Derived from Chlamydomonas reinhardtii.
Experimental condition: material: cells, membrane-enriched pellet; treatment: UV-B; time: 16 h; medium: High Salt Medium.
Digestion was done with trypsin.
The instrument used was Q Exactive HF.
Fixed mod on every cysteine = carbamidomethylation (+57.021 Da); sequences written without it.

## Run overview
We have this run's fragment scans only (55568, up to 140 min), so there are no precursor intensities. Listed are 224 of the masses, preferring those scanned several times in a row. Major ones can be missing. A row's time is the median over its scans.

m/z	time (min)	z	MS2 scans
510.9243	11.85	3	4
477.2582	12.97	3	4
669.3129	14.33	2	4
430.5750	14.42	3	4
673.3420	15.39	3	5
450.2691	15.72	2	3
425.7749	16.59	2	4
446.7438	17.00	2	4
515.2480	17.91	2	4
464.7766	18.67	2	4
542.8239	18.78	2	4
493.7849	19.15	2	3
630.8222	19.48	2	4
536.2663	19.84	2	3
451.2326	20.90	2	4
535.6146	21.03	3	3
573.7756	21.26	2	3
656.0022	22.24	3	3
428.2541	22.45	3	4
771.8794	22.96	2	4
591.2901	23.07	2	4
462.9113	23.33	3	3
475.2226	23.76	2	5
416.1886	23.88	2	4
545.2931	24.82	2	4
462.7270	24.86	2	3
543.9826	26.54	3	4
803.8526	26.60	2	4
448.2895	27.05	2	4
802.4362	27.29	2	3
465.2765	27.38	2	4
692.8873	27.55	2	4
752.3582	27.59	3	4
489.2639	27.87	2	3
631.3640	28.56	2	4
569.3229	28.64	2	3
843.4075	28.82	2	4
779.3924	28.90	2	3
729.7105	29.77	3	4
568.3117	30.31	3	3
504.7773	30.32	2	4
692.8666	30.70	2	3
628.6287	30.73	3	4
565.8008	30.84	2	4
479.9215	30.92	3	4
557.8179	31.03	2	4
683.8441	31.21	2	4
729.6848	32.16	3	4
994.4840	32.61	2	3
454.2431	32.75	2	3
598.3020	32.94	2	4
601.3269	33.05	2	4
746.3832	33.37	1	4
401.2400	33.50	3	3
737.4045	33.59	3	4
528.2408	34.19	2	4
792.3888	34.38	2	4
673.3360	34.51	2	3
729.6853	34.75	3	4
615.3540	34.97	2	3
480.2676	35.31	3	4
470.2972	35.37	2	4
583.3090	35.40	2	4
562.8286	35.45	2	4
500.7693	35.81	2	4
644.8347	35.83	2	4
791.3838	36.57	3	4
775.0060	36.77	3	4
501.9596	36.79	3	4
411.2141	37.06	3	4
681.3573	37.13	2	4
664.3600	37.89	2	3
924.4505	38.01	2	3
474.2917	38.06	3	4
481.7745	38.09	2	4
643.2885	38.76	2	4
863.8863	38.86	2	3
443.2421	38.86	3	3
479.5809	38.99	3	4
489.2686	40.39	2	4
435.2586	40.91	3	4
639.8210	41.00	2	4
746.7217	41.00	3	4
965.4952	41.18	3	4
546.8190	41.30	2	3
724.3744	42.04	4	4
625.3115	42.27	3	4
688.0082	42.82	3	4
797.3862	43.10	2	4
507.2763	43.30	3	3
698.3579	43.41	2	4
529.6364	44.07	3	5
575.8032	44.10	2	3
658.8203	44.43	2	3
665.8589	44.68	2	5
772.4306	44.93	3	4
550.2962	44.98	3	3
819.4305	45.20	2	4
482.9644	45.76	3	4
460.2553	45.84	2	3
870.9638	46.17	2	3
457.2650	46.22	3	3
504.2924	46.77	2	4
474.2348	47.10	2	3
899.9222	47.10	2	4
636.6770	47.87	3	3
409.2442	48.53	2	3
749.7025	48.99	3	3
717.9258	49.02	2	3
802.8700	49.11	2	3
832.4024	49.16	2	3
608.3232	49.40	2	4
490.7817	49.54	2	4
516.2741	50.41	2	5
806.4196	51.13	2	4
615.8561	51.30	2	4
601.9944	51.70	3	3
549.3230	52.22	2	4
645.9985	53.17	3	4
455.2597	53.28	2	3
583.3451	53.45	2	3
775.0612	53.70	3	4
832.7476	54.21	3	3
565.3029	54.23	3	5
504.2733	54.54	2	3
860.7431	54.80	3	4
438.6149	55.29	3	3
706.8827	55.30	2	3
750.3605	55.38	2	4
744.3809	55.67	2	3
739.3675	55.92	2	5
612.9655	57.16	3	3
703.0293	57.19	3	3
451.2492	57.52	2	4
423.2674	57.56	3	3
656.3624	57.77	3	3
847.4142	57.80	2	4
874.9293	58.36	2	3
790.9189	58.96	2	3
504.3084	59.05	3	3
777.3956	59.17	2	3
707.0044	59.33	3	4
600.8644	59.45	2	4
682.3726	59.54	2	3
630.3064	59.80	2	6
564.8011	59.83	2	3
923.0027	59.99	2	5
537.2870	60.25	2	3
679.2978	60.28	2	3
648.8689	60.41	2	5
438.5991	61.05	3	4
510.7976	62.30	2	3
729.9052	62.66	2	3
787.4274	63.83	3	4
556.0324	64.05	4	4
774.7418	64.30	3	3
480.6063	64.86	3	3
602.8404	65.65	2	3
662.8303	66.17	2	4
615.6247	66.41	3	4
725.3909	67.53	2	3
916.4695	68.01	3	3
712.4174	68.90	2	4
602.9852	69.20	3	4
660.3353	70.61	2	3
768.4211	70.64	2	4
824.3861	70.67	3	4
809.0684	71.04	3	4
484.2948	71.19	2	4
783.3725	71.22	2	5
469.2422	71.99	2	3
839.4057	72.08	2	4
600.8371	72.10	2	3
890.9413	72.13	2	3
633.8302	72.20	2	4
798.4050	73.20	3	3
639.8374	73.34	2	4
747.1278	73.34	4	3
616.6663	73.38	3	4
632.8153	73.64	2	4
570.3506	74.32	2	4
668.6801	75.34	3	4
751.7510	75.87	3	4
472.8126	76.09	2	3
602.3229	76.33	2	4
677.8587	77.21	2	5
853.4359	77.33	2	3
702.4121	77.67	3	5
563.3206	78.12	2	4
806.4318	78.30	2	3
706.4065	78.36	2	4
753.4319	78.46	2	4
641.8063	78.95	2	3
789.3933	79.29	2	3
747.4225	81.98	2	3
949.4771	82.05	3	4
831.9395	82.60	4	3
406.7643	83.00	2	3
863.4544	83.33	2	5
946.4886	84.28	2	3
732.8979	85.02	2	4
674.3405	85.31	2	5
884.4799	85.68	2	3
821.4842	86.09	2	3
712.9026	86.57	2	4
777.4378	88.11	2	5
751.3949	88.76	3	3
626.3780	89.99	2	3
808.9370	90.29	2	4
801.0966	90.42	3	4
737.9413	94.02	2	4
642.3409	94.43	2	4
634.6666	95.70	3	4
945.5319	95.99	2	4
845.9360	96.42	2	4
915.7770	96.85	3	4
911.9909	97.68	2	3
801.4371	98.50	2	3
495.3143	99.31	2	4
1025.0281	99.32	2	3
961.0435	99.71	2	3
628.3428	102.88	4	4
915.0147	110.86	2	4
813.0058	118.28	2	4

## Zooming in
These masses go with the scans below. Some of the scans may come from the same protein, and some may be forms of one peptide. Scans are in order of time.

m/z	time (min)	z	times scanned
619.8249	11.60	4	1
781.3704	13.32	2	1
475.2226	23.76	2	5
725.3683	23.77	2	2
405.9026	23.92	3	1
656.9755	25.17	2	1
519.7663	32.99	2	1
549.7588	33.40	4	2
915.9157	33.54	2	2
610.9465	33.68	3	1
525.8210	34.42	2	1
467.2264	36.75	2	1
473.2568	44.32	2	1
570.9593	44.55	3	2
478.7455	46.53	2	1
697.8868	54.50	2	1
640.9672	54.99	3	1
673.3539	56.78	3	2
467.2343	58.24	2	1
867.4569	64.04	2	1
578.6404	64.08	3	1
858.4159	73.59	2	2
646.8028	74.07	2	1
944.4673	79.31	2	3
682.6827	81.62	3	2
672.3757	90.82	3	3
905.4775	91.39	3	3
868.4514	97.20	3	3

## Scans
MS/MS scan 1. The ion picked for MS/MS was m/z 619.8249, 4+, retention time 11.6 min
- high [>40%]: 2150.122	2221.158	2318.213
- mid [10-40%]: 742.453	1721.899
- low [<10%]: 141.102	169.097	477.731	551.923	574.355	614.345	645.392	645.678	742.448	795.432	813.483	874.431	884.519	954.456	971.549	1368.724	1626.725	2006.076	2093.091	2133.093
Labelled peaks: 874.431 (y_9); 1368.724 (y_13); 1721.899 (y_18); 645.678 (y_20+++); 2006.076 (y_21); 2093.091 (y_22); 2150.122 (y_23); 2221.158 (y_24); 2318.213 (y_25); 2133.093 (y_23-NH3); 141.102 (internal PA-CO); 169.097 (internal PA)
Rank 1: ASPAGSAGRPGAGAPLQRPATTQGGSR 0.90

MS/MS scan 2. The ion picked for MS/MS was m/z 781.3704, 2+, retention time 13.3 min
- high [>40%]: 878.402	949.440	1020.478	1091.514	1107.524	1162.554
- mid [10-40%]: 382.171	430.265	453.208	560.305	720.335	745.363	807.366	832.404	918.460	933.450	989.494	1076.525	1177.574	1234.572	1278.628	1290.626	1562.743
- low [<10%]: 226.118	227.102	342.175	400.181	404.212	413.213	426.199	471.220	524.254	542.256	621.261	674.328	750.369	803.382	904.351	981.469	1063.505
Labelled peaks: 404.212 (y_4); 560.305 (y_6); 720.335 (y_7); 807.366 (y_8); 878.402 (y_9); 949.440 (y_10); 1020.478 (y_11); 1091.514 (y_12); 1162.554 (y_13); 400.181 (b_5); 471.220 (b_6); 542.256 (b_7); 382.171 (b_5-H2O); 453.208 (b_6-H2O)
Rank 1: EAAGAAAAAASCGVEAGK 0.99

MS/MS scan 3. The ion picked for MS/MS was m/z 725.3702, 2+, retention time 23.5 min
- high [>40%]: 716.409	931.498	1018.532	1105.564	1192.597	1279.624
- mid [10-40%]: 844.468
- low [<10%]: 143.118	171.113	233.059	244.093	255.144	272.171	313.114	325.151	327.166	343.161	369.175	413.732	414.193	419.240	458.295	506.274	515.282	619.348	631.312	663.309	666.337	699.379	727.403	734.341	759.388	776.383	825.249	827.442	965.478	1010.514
Labelled peaks: 272.171 (y_2); 419.240 (y_3); 506.274 (y_4); 716.409 (y_6); 844.468 (y_7); 931.498 (y_8); 1018.532 (y_9); 1105.564 (y_10); 1192.597 (y_11); 1279.624 (y_12); 171.113 (b_2); 255.144 (y_2-NH3); 699.379 (y_6-NH3); 827.442 (y_7-NH3); 413.732 (y_7-H2O++); 631.312 (y_12-H2O++); 327.166 (b_4-H2O); 143.118 (a_2)
Rank 1: VASSSSSQPLSFPR 0.99

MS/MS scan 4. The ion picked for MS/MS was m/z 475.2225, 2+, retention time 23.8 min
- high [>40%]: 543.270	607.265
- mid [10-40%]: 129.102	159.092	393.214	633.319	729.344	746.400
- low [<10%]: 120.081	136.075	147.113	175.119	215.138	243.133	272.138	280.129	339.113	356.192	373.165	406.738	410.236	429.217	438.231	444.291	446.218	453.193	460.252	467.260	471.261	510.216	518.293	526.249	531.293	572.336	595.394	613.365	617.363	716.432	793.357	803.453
Labelled peaks: 175.119 (y_1); 453.193 (y_3); 510.216 (y_4); 607.265 (y_5); 793.357 (y_6); 446.218 (y_4-CH4SO); 543.270 (y_5-CH4SO); 129.102 (a_2); 159.092 (immonium W)
Rank 1: GVWPGM(ox)MR 0.50; or GVWPGMM(ox)R 0.50
The site of the modification is ambiguous.

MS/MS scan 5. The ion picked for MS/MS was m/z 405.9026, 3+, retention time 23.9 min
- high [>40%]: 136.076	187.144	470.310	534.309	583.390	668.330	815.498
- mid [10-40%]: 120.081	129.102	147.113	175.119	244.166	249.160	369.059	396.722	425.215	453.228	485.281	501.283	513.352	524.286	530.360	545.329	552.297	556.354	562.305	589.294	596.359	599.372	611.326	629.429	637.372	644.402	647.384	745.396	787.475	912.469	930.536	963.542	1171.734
Labelled peaks: 147.113 (y_1); 530.360 (y_5); 629.429 (y_6); 815.498 (y_8); 930.536 (y_9); 501.283 (y_10++); 129.102 (y_1-H2O); 668.330 (b_7-H2O); 187.144 (a_2)
Rank 1: TIADDAVKLAAK 0.99

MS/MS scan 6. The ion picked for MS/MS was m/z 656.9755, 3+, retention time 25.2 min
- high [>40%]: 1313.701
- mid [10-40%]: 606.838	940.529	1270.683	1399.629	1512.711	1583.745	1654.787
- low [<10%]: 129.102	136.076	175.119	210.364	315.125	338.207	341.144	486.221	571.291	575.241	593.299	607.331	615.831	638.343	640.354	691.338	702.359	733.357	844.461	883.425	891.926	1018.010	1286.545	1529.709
Labelled peaks: 175.119 (y_1); 486.221 (y_8++); 1286.545 (y_10); 1399.629 (y_11); 1512.711 (y_12); 1583.745 (y_13); 1654.787 (y_14); 891.926 (y_15++); 315.125 (b_3)
Rank 1: GEQAALIWEGND(-h2o)ENERR 0.60; or GEQAALIWEGNDE(-h2o)NERR 0.10; or GEQAALIWEGNDENE(-h2o)RR 0.10
The site of the modification is ambiguous.

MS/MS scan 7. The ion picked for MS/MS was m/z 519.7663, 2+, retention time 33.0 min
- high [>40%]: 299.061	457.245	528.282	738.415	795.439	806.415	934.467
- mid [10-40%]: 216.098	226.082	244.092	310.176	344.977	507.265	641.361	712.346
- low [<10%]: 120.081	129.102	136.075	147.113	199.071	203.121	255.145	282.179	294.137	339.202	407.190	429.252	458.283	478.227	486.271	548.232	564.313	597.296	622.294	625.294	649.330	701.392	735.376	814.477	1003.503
Labelled peaks: 147.113 (y_1); 310.176 (y_2); 457.245 (y_3); 528.282 (y_4); 641.361 (y_5); 738.415 (y_6); 795.439 (y_7); 244.092 (b_2); 129.102 (y_1-H2O); 226.082 (b_2-H2O); 216.098 (a_2); 282.179 (internal PLA); 339.202 (internal GPLA); 429.252 (internal PLAF); 120.081 (immonium F); 136.075 (immonium Y)
Rank 1: NEGPLAFYK 0.99

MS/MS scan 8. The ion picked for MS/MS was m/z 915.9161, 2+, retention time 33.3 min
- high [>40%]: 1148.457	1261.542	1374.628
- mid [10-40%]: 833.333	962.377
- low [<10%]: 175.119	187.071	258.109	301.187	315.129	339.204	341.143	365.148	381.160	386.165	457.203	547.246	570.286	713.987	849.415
Labelled peaks: 175.119 (y_1); 547.246 (y_4); 833.333 (y_7); 962.377 (y_8); 1148.457 (y_9); 1261.542 (y_10); 1374.628 (y_11); 187.071 (b_2); 315.129 (b_3); 386.165 (b_4); 457.203 (b_5); 570.286 (b_6); 258.109 (internal EQ)
Rank 1: GEQAALIWEGNDENER 0.99

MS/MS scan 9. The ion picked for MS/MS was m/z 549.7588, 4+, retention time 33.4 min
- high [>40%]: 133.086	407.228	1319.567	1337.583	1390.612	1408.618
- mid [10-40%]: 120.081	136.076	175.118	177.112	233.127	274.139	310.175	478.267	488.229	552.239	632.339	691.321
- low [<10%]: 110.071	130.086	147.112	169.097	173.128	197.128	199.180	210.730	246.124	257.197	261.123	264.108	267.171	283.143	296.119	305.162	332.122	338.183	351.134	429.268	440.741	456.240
Labelled peaks: 147.112 (y_1); 310.175 (y_2); 407.228 (y_3); 478.267 (y_4); 552.239 (b_5); 1337.583 (b_11); 1408.618 (b_12); 130.086 (y_1-NH3); 1319.567 (b_11-H2O); 1390.612 (b_12-H2O); 169.097 (internal AP); 233.127 (internal PY-CO); 261.123 (internal PY); 110.071 (immonium H); 120.081 (immonium F); 136.076 (immonium Y)
Rank 1: (fo)-TLHGDHERFESAYFAPYK 0.40

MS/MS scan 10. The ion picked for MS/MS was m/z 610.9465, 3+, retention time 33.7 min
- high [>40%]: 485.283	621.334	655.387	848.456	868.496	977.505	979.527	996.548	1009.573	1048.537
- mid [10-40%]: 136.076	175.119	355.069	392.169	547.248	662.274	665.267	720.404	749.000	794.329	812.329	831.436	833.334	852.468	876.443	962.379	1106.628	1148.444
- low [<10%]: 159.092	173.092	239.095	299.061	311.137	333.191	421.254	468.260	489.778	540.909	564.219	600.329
Same neutral mass as scan 8, in a different charge state and at about the same time. Shared peaks include scan 8's y_1, y_4, y_7, y_8 and y_9.
Labelled peaks: 175.119 (y_1); 547.248 (y_4); 662.274 (y_5); 833.334 (y_7); 962.379 (y_8); 1148.444 (y_9); 159.092 (immonium W)
Rank 1: GEQAALIWEGNDENER 0.90

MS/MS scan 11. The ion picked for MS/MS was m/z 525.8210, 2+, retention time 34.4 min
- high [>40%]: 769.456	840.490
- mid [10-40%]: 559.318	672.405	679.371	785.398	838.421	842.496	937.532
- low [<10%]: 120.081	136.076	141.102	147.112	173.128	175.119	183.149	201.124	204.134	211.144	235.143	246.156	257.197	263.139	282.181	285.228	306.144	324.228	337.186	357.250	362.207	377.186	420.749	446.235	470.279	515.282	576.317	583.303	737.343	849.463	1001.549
Labelled peaks: 175.119 (y_1); 246.156 (y_2); 446.235 (y_4); 559.318 (y_5); 672.405 (y_6); 769.456 (y_7); 840.490 (y_8); 420.749 (y_8++); 211.144 (b_2); 282.181 (b_3); 183.149 (a_2); 324.228 (internal PLL)
Rank 1: IPAPLLAEAR 0.99

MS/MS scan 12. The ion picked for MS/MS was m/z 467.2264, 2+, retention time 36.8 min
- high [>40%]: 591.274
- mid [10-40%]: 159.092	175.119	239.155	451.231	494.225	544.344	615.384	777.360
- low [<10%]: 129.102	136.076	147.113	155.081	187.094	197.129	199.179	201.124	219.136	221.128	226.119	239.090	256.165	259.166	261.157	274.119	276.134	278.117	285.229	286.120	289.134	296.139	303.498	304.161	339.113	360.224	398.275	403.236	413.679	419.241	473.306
Labelled peaks: 175.119 (y_1); 494.225 (y_4); 591.274 (y_5); 296.139 (y_5++); 777.360 (y_6); 289.134 (y_2-NH3); 129.102 (a_2); 155.081 (internal PG); 286.120 (internal PGM); 159.092 (immonium W)
Rank 1: GVWPGMMR 0.90

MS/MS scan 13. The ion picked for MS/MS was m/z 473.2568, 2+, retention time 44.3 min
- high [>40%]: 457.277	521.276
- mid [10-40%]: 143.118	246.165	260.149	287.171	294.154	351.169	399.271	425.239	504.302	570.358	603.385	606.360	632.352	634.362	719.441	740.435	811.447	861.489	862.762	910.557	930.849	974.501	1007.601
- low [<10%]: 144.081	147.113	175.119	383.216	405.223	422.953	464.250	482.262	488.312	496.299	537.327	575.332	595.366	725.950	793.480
Labelled peaks: 147.113 (y_1); 351.169 (y_3); 464.250 (y_4); 521.276 (y_5); 634.362 (y_6); 425.239 (b_4); 482.262 (b_5); 287.171 (y_3-CH4SO); 457.277 (y_5-CH4SO); 570.358 (y_6-CH4SO)
Rank 1: (pyro)-QSLLGIGM(ox)K 0.99

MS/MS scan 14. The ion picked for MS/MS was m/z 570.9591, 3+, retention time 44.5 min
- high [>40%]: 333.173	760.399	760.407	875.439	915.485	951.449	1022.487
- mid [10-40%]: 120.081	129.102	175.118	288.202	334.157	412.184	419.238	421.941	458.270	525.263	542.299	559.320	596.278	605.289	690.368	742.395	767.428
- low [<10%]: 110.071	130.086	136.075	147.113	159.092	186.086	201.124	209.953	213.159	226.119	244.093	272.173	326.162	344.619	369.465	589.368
Labelled peaks: 147.113 (y_1); 760.407 (y_6); 875.439 (y_7); 1022.487 (y_8); 542.299 (b_5); 951.449 (b_8); 129.102 (y_1-H2O); 130.086 (y_1-NH3); 742.395 (y_6-H2O); 412.184 (b_4-NH3); 525.263 (b_5-NH3); 244.093 (internal DQ); 120.081 (immonium F); 159.092 (immonium W)
Rank 1: KGDQLFFDWRPSSK 0.90

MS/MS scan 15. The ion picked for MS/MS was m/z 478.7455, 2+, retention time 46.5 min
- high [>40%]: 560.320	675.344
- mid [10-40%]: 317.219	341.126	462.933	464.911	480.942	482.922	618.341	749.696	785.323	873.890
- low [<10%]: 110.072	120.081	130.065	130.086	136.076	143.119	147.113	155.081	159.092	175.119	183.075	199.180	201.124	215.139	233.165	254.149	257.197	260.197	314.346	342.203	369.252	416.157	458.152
Labelled peaks: 147.113 (y_1); 260.197 (y_2); 317.219 (y_3); 560.320 (y_5); 675.344 (y_6); 183.075 (b_2); 130.086 (y_1-NH3); 155.081 (a_2); 254.149 (a_3); 416.157 (internal DGWG); 159.092 (immonium W)
Rank 1: (pyro)-QAVDGWGLK 0.99

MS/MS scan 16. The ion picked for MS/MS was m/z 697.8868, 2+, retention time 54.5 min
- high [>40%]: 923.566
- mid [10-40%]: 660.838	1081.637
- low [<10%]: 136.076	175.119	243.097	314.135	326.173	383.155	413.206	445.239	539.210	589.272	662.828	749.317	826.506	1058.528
Labelled peaks: 175.119 (y_1); 826.506 (y_8); 923.566 (y_9); 1081.637 (y_11); 243.097 (b_2); 314.135 (b_3); 383.155 (b_4-H2O)
Rank 1: (ac)-AEASAPPIAVSALR 0.90

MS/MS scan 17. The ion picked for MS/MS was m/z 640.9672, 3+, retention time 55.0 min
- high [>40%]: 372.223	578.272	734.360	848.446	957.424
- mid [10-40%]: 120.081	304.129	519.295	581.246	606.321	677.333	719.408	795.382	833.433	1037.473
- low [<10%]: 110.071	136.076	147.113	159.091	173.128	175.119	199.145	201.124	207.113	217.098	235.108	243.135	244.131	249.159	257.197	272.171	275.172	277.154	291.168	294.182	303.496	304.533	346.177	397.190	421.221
Labelled peaks: 175.119 (y_1); 578.272 (y_5); 677.333 (y_6); 734.360 (y_7); 833.433 (y_8); 421.221 (b_4); 581.246 (b_5); 957.424 (b_9); 199.145 (internal VV); 244.131 (internal GVS); 110.071 (immonium H); 136.076 (immonium Y)
Rank 1: (fo)-GVVHCVGGYMVGVGVSCR 0.35

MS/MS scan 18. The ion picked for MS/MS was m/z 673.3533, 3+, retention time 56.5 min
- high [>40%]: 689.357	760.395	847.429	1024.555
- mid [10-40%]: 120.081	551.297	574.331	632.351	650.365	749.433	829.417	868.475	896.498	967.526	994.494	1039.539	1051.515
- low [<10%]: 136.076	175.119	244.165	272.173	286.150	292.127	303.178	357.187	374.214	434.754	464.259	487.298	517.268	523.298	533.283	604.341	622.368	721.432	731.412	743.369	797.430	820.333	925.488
Labelled peaks: 175.119 (y_1); 303.178 (y_2); 374.214 (y_3); 487.298 (y_4); 574.331 (y_5); 689.357 (y_6); 760.395 (y_7); 847.429 (y_8); 994.494 (y_9); 1051.515 (y_10); 464.259 (b_5); 551.297 (b_6); 650.365 (b_7); 749.433 (b_8); 896.498 (b_9); 967.526 (b_10); 1024.555 (b_11); 286.150 (y_2-NH3); 357.187 (y_3-NH3); 743.369 (y_7-NH3); 829.417 (y_8-H2O); 533.283 (b_6-H2O); 632.351 (b_7-H2O); 731.412 (b_8-H2O); 523.298 (a_6); 622.368 (a_7); 721.432 (a_8); 292.127 (internal GFS); 120.081 (immonium F)
Rank 1: VGAVHSVVFAGFSADSLAQR 0.99

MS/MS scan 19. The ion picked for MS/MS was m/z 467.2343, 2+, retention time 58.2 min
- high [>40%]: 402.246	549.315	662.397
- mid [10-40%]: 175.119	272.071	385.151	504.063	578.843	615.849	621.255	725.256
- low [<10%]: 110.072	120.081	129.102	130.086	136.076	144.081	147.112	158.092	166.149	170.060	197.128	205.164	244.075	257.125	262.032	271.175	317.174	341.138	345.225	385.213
Labelled peaks: 175.119 (y_1); 345.225 (y_3); 402.246 (y_4); 549.315 (y_5); 662.397 (y_6); 272.071 (b_2); 385.151 (b_3); 158.092 (y_1-NH3); 271.175 (y_2-NH3); 244.075 (a_2); 120.081 (immonium F)
Rank 1: (pyro)-QCLFGGLR 0.99

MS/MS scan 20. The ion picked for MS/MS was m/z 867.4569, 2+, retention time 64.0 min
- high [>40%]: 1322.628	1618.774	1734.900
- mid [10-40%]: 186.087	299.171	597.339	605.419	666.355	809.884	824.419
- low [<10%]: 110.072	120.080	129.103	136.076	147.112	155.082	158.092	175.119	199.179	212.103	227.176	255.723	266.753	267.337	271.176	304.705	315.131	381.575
Labelled peaks: 147.112 (y_1); 666.355 (y_5); 824.419 (y_7); 186.087 (b_2); 299.171 (b_3); 597.339 (b_6); 129.103 (y_1-H2O); 158.092 (a_2); 271.176 (a_3); 136.076 (immonium Y)
Rank 1: NAIINAAELASYDQIK 0.90

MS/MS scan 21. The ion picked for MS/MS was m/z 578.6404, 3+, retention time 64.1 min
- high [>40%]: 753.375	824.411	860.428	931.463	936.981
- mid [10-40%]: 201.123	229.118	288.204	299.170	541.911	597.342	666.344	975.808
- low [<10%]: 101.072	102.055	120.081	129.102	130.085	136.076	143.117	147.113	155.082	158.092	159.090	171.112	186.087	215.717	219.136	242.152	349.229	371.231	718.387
The same neutral mass as scan 20, in a different charge state and at about the same time. The peaks in common include that scan's b_2, b_3, y_1, y_5 and y_7.
Labelled peaks: 147.113 (y_1); 666.344 (y_5); 753.375 (y_6); 824.411 (y_7); 186.087 (b_2); 299.170 (b_3); 129.102 (y_1-H2O); 130.085 (y_1-NH3); 371.231 (y_3-NH3); 158.092 (a_2); 101.072 (immonium Q); 102.055 (immonium E); 136.076 (immonium Y)
Rank 1: NAIINAAELASYDQIK 0.90

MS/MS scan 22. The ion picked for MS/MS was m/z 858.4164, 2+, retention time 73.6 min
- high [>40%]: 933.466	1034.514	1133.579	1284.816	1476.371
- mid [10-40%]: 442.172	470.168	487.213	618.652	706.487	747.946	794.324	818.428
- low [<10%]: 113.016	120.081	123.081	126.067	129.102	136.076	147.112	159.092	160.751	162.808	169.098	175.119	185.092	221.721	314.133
Labelled peaks: no assignments
Rank 1: no peptide assigned

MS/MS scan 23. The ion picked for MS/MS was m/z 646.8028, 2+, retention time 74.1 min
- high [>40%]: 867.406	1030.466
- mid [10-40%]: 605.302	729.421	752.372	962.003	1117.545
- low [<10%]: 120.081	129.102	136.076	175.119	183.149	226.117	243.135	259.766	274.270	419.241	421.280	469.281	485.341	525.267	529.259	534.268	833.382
Labelled peaks: 175.119 (y_1); 419.241 (y_3); 534.268 (y_4); 605.302 (y_5); 752.372 (y_6); 867.406 (y_7); 1030.466 (y_8); 120.081 (immonium F); 136.076 (immonium Y)
Rank 1: VYYDFADMLR 0.99

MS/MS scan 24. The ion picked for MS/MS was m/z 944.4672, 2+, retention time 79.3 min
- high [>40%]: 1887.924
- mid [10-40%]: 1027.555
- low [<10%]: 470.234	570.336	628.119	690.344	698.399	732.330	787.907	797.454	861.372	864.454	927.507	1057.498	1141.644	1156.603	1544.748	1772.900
Labelled peaks: no assignments
Rank 1: unidentified

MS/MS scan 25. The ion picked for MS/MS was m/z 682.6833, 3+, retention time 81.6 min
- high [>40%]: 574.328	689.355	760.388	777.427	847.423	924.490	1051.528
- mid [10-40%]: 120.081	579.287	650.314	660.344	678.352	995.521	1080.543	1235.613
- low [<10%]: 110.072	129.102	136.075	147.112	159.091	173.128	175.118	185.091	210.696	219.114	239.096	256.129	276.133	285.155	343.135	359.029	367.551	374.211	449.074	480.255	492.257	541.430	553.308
Against scan 18, this peptide measures about 27.99 Da heavier. The peaks in common include scan 18's y_1, y_3, y_5, y_6, y_7, y_8 and y_10. Shifted by that mass: scan 18's b_5 to 492.257, b_6 to 579.287, b_7 to 678.352, b_8 to 777.427, b_9 to 924.490.
Labelled peaks: 175.118 (y_1); 374.211 (y_3); 574.328 (y_5); 689.355 (y_6); 760.388 (y_7); 847.423 (y_8); 1051.528 (y_10); 185.091 (b_2); 256.129 (b_3); 492.257 (b_5); 579.287 (b_6); 678.352 (b_7); 777.427 (b_8); 924.490 (b_9); 995.521 (b_10); 660.344 (b_7-H2O); 219.114 (internal FA); 276.133 (internal FAG); 110.072 (immonium H); 120.081 (immonium F)
Rank 1: (fo)-VGAVHSVVFAGFSADSLAQR 0.80

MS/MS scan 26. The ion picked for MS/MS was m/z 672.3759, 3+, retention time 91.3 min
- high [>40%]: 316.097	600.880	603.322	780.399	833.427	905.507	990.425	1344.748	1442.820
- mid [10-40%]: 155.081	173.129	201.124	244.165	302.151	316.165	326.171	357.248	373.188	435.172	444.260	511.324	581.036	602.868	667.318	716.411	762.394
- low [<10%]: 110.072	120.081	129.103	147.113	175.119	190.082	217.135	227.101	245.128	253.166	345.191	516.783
Labelled peaks: 147.113 (y_1); 244.165 (y_2); 357.248 (y_3); 511.324 (y_5); 905.507 (y_8); 1442.820 (y_13); 201.124 (b_2); 129.103 (y_1-H2O); 173.129 (a_2); 302.151 (internal GPF); 316.165 (internal PFA); 326.171 (internal VPE); 373.188 (internal GPFA); 762.394 (internal PEVIHW); 110.072 (immonium H); 120.081 (immonium F)
Rank 1: SIGPFAVPEVIHWAPGLPK 0.90

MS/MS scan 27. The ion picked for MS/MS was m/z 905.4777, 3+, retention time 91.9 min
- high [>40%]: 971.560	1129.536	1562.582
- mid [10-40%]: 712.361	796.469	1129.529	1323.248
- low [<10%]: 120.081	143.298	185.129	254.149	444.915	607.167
Labelled peaks: 971.560 (y_9); 185.129 (b_2); 1129.536 (b_11); 254.149 (b_3-H2O)
Rank 1: IASGEEKELGDISTLAEPGVVDMLIK 0.60

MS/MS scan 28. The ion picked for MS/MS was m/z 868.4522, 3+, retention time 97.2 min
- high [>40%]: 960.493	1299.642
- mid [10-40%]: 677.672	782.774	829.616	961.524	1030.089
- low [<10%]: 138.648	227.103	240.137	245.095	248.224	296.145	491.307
Labelled peaks: 960.493 (y_9); 1299.642 (y_12); 961.524 (b_9); 227.103 (internal PE); 245.095 (internal PM(ox))
Rank 1: KGDAVTIYLPM(ox)VPELPAAMLACAR 0.60

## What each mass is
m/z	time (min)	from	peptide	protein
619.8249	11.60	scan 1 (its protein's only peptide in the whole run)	ASPAGSAGRPGAGAPLQRPATTQGGSR	non-specific serine/threonine protein kinase (Q6UPR1) (rests on one peptide)
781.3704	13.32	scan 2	EAAGAAAAAASCGVEAGK	RRM domain-containing protein (A0A2K3E2C0)
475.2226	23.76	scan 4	GVWPGM(ox)MR (site uncertain)	Acetyl-coenzyme A synthetase (A8JFR9)
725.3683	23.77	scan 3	VASSSSSQPLSFPR	Uncharacterized protein (A8J1X0)
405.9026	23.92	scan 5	TIADDAVKLAAK	Acetyl-coenzyme A synthetase (A8JFR9)
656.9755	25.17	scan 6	GEQAALIWEGND(-h2o)ENERR (site uncertain)	Acetyl-coenzyme A synthetase (A8JFR9)
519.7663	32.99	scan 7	NEGPLAFYK	Uncharacterized protein (A8J1X0)
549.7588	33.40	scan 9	(fo)-TLHGDHERFESAYFAPYK (only a guess)	Acetyl-coenzyme A synthetase (A8JFR9), if the peptide is right
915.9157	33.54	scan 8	GEQAALIWEGNDENER	Acetyl-coenzyme A synthetase (A8JFR9)
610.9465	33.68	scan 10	GEQAALIWEGNDENER	Acetyl-coenzyme A synthetase (A8JFR9)
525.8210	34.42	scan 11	IPAPLLAEAR	Peptidase S59 domain-containing protein (A0A2K3E0Z7)
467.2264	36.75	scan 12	GVWPGMMR	Acetyl-coenzyme A synthetase (A8JFR9)
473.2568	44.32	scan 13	(pyro)-QSLLGIGM(ox)K	Uncharacterized protein (A8J1X0)
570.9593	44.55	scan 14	KGDQLFFDWRPSSK	Eukaryotic translation initiation factor 3 subunit 7 (A0A2K3DSI2)
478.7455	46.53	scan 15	(pyro)-QAVDGWGLK	Aminotransferase class V domain-containing protein (A8JFY9)
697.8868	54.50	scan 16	(ac)-AEASAPPIAVSALR	RRM domain-containing protein (A0A2K3E2C0)
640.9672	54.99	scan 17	(fo)-GVVHCVGGYMVGVGVSCR (only a guess)	Acetyl-coenzyme A synthetase (A8JFR9), if the peptide is right
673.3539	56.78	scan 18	VGAVHSVVFAGFSADSLAQR	Acetyl-coenzyme A synthetase (A8JFR9)
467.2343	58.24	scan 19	(pyro)-QCLFGGLR	Uncharacterized protein (A8J1X0)
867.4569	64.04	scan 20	NAIINAAELASYDQIK	Uncharacterized protein (A8J1X0)
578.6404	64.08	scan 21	NAIINAAELASYDQIK	Uncharacterized protein (A8J1X0)
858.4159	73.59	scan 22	no label	-
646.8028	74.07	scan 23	VYYDFADMLR	Aminotransferase class V domain-containing protein (A8JFY9)
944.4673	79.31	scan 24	no label	-
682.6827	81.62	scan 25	(fo)-VGAVHSVVFAGFSADSLAQR (uncertain)	Acetyl-coenzyme A synthetase (A8JFR9), if the peptide is right
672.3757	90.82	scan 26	SIGPFAVPEVIHWAPGLPK	Acetyl-coenzyme A synthetase (A8JFR9)
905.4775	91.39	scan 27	IASGEEKELGDISTLAEPGVVDMLIK (uncertain)	Acetyl-coenzyme A synthetase (A8JFR9), if the peptide is right
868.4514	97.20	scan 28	KGDAVTIYLPM(ox)VPELPAAMLACAR (uncertain)	Acetyl-coenzyme A synthetase (A8JFR9), if the peptide is right

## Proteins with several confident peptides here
- Scans 2 and 16: 2 peptides of RRM domain-containing protein (CHLRE_02g101950v5, A0A2K3E2C0). These scans cover residues 2-15 and 460-477 of its 824 residues.
- Scans 3, 7, 13, 19, 20 and 21: 5 peptides of Uncharacterized protein (CHLRE_06g278750v5, A8J1X0). These scans cover residues 2-15, 80-87, 181-205 and 257-265 of its 298 residues.
- Scans 4, 5, 6, 8, 10, 12, 18 and 26: 6 peptides of Acetyl-coenzyme A synthetase (CHLRE_07g353450v5, A8JFR9). These scans cover residues 101-117, 166-185, 211-222, 488-495 and 606-624 of its 667 residues. Scans 9, 17, 25, 27 and 28 may belong here too.
- Scans 15 and 23: 2 peptides of Aminotransferase class V domain-containing protein (CHLRE_01g005150v5, A8JFY9). These scans cover residues 273-282 and 330-338 of its 448 residues.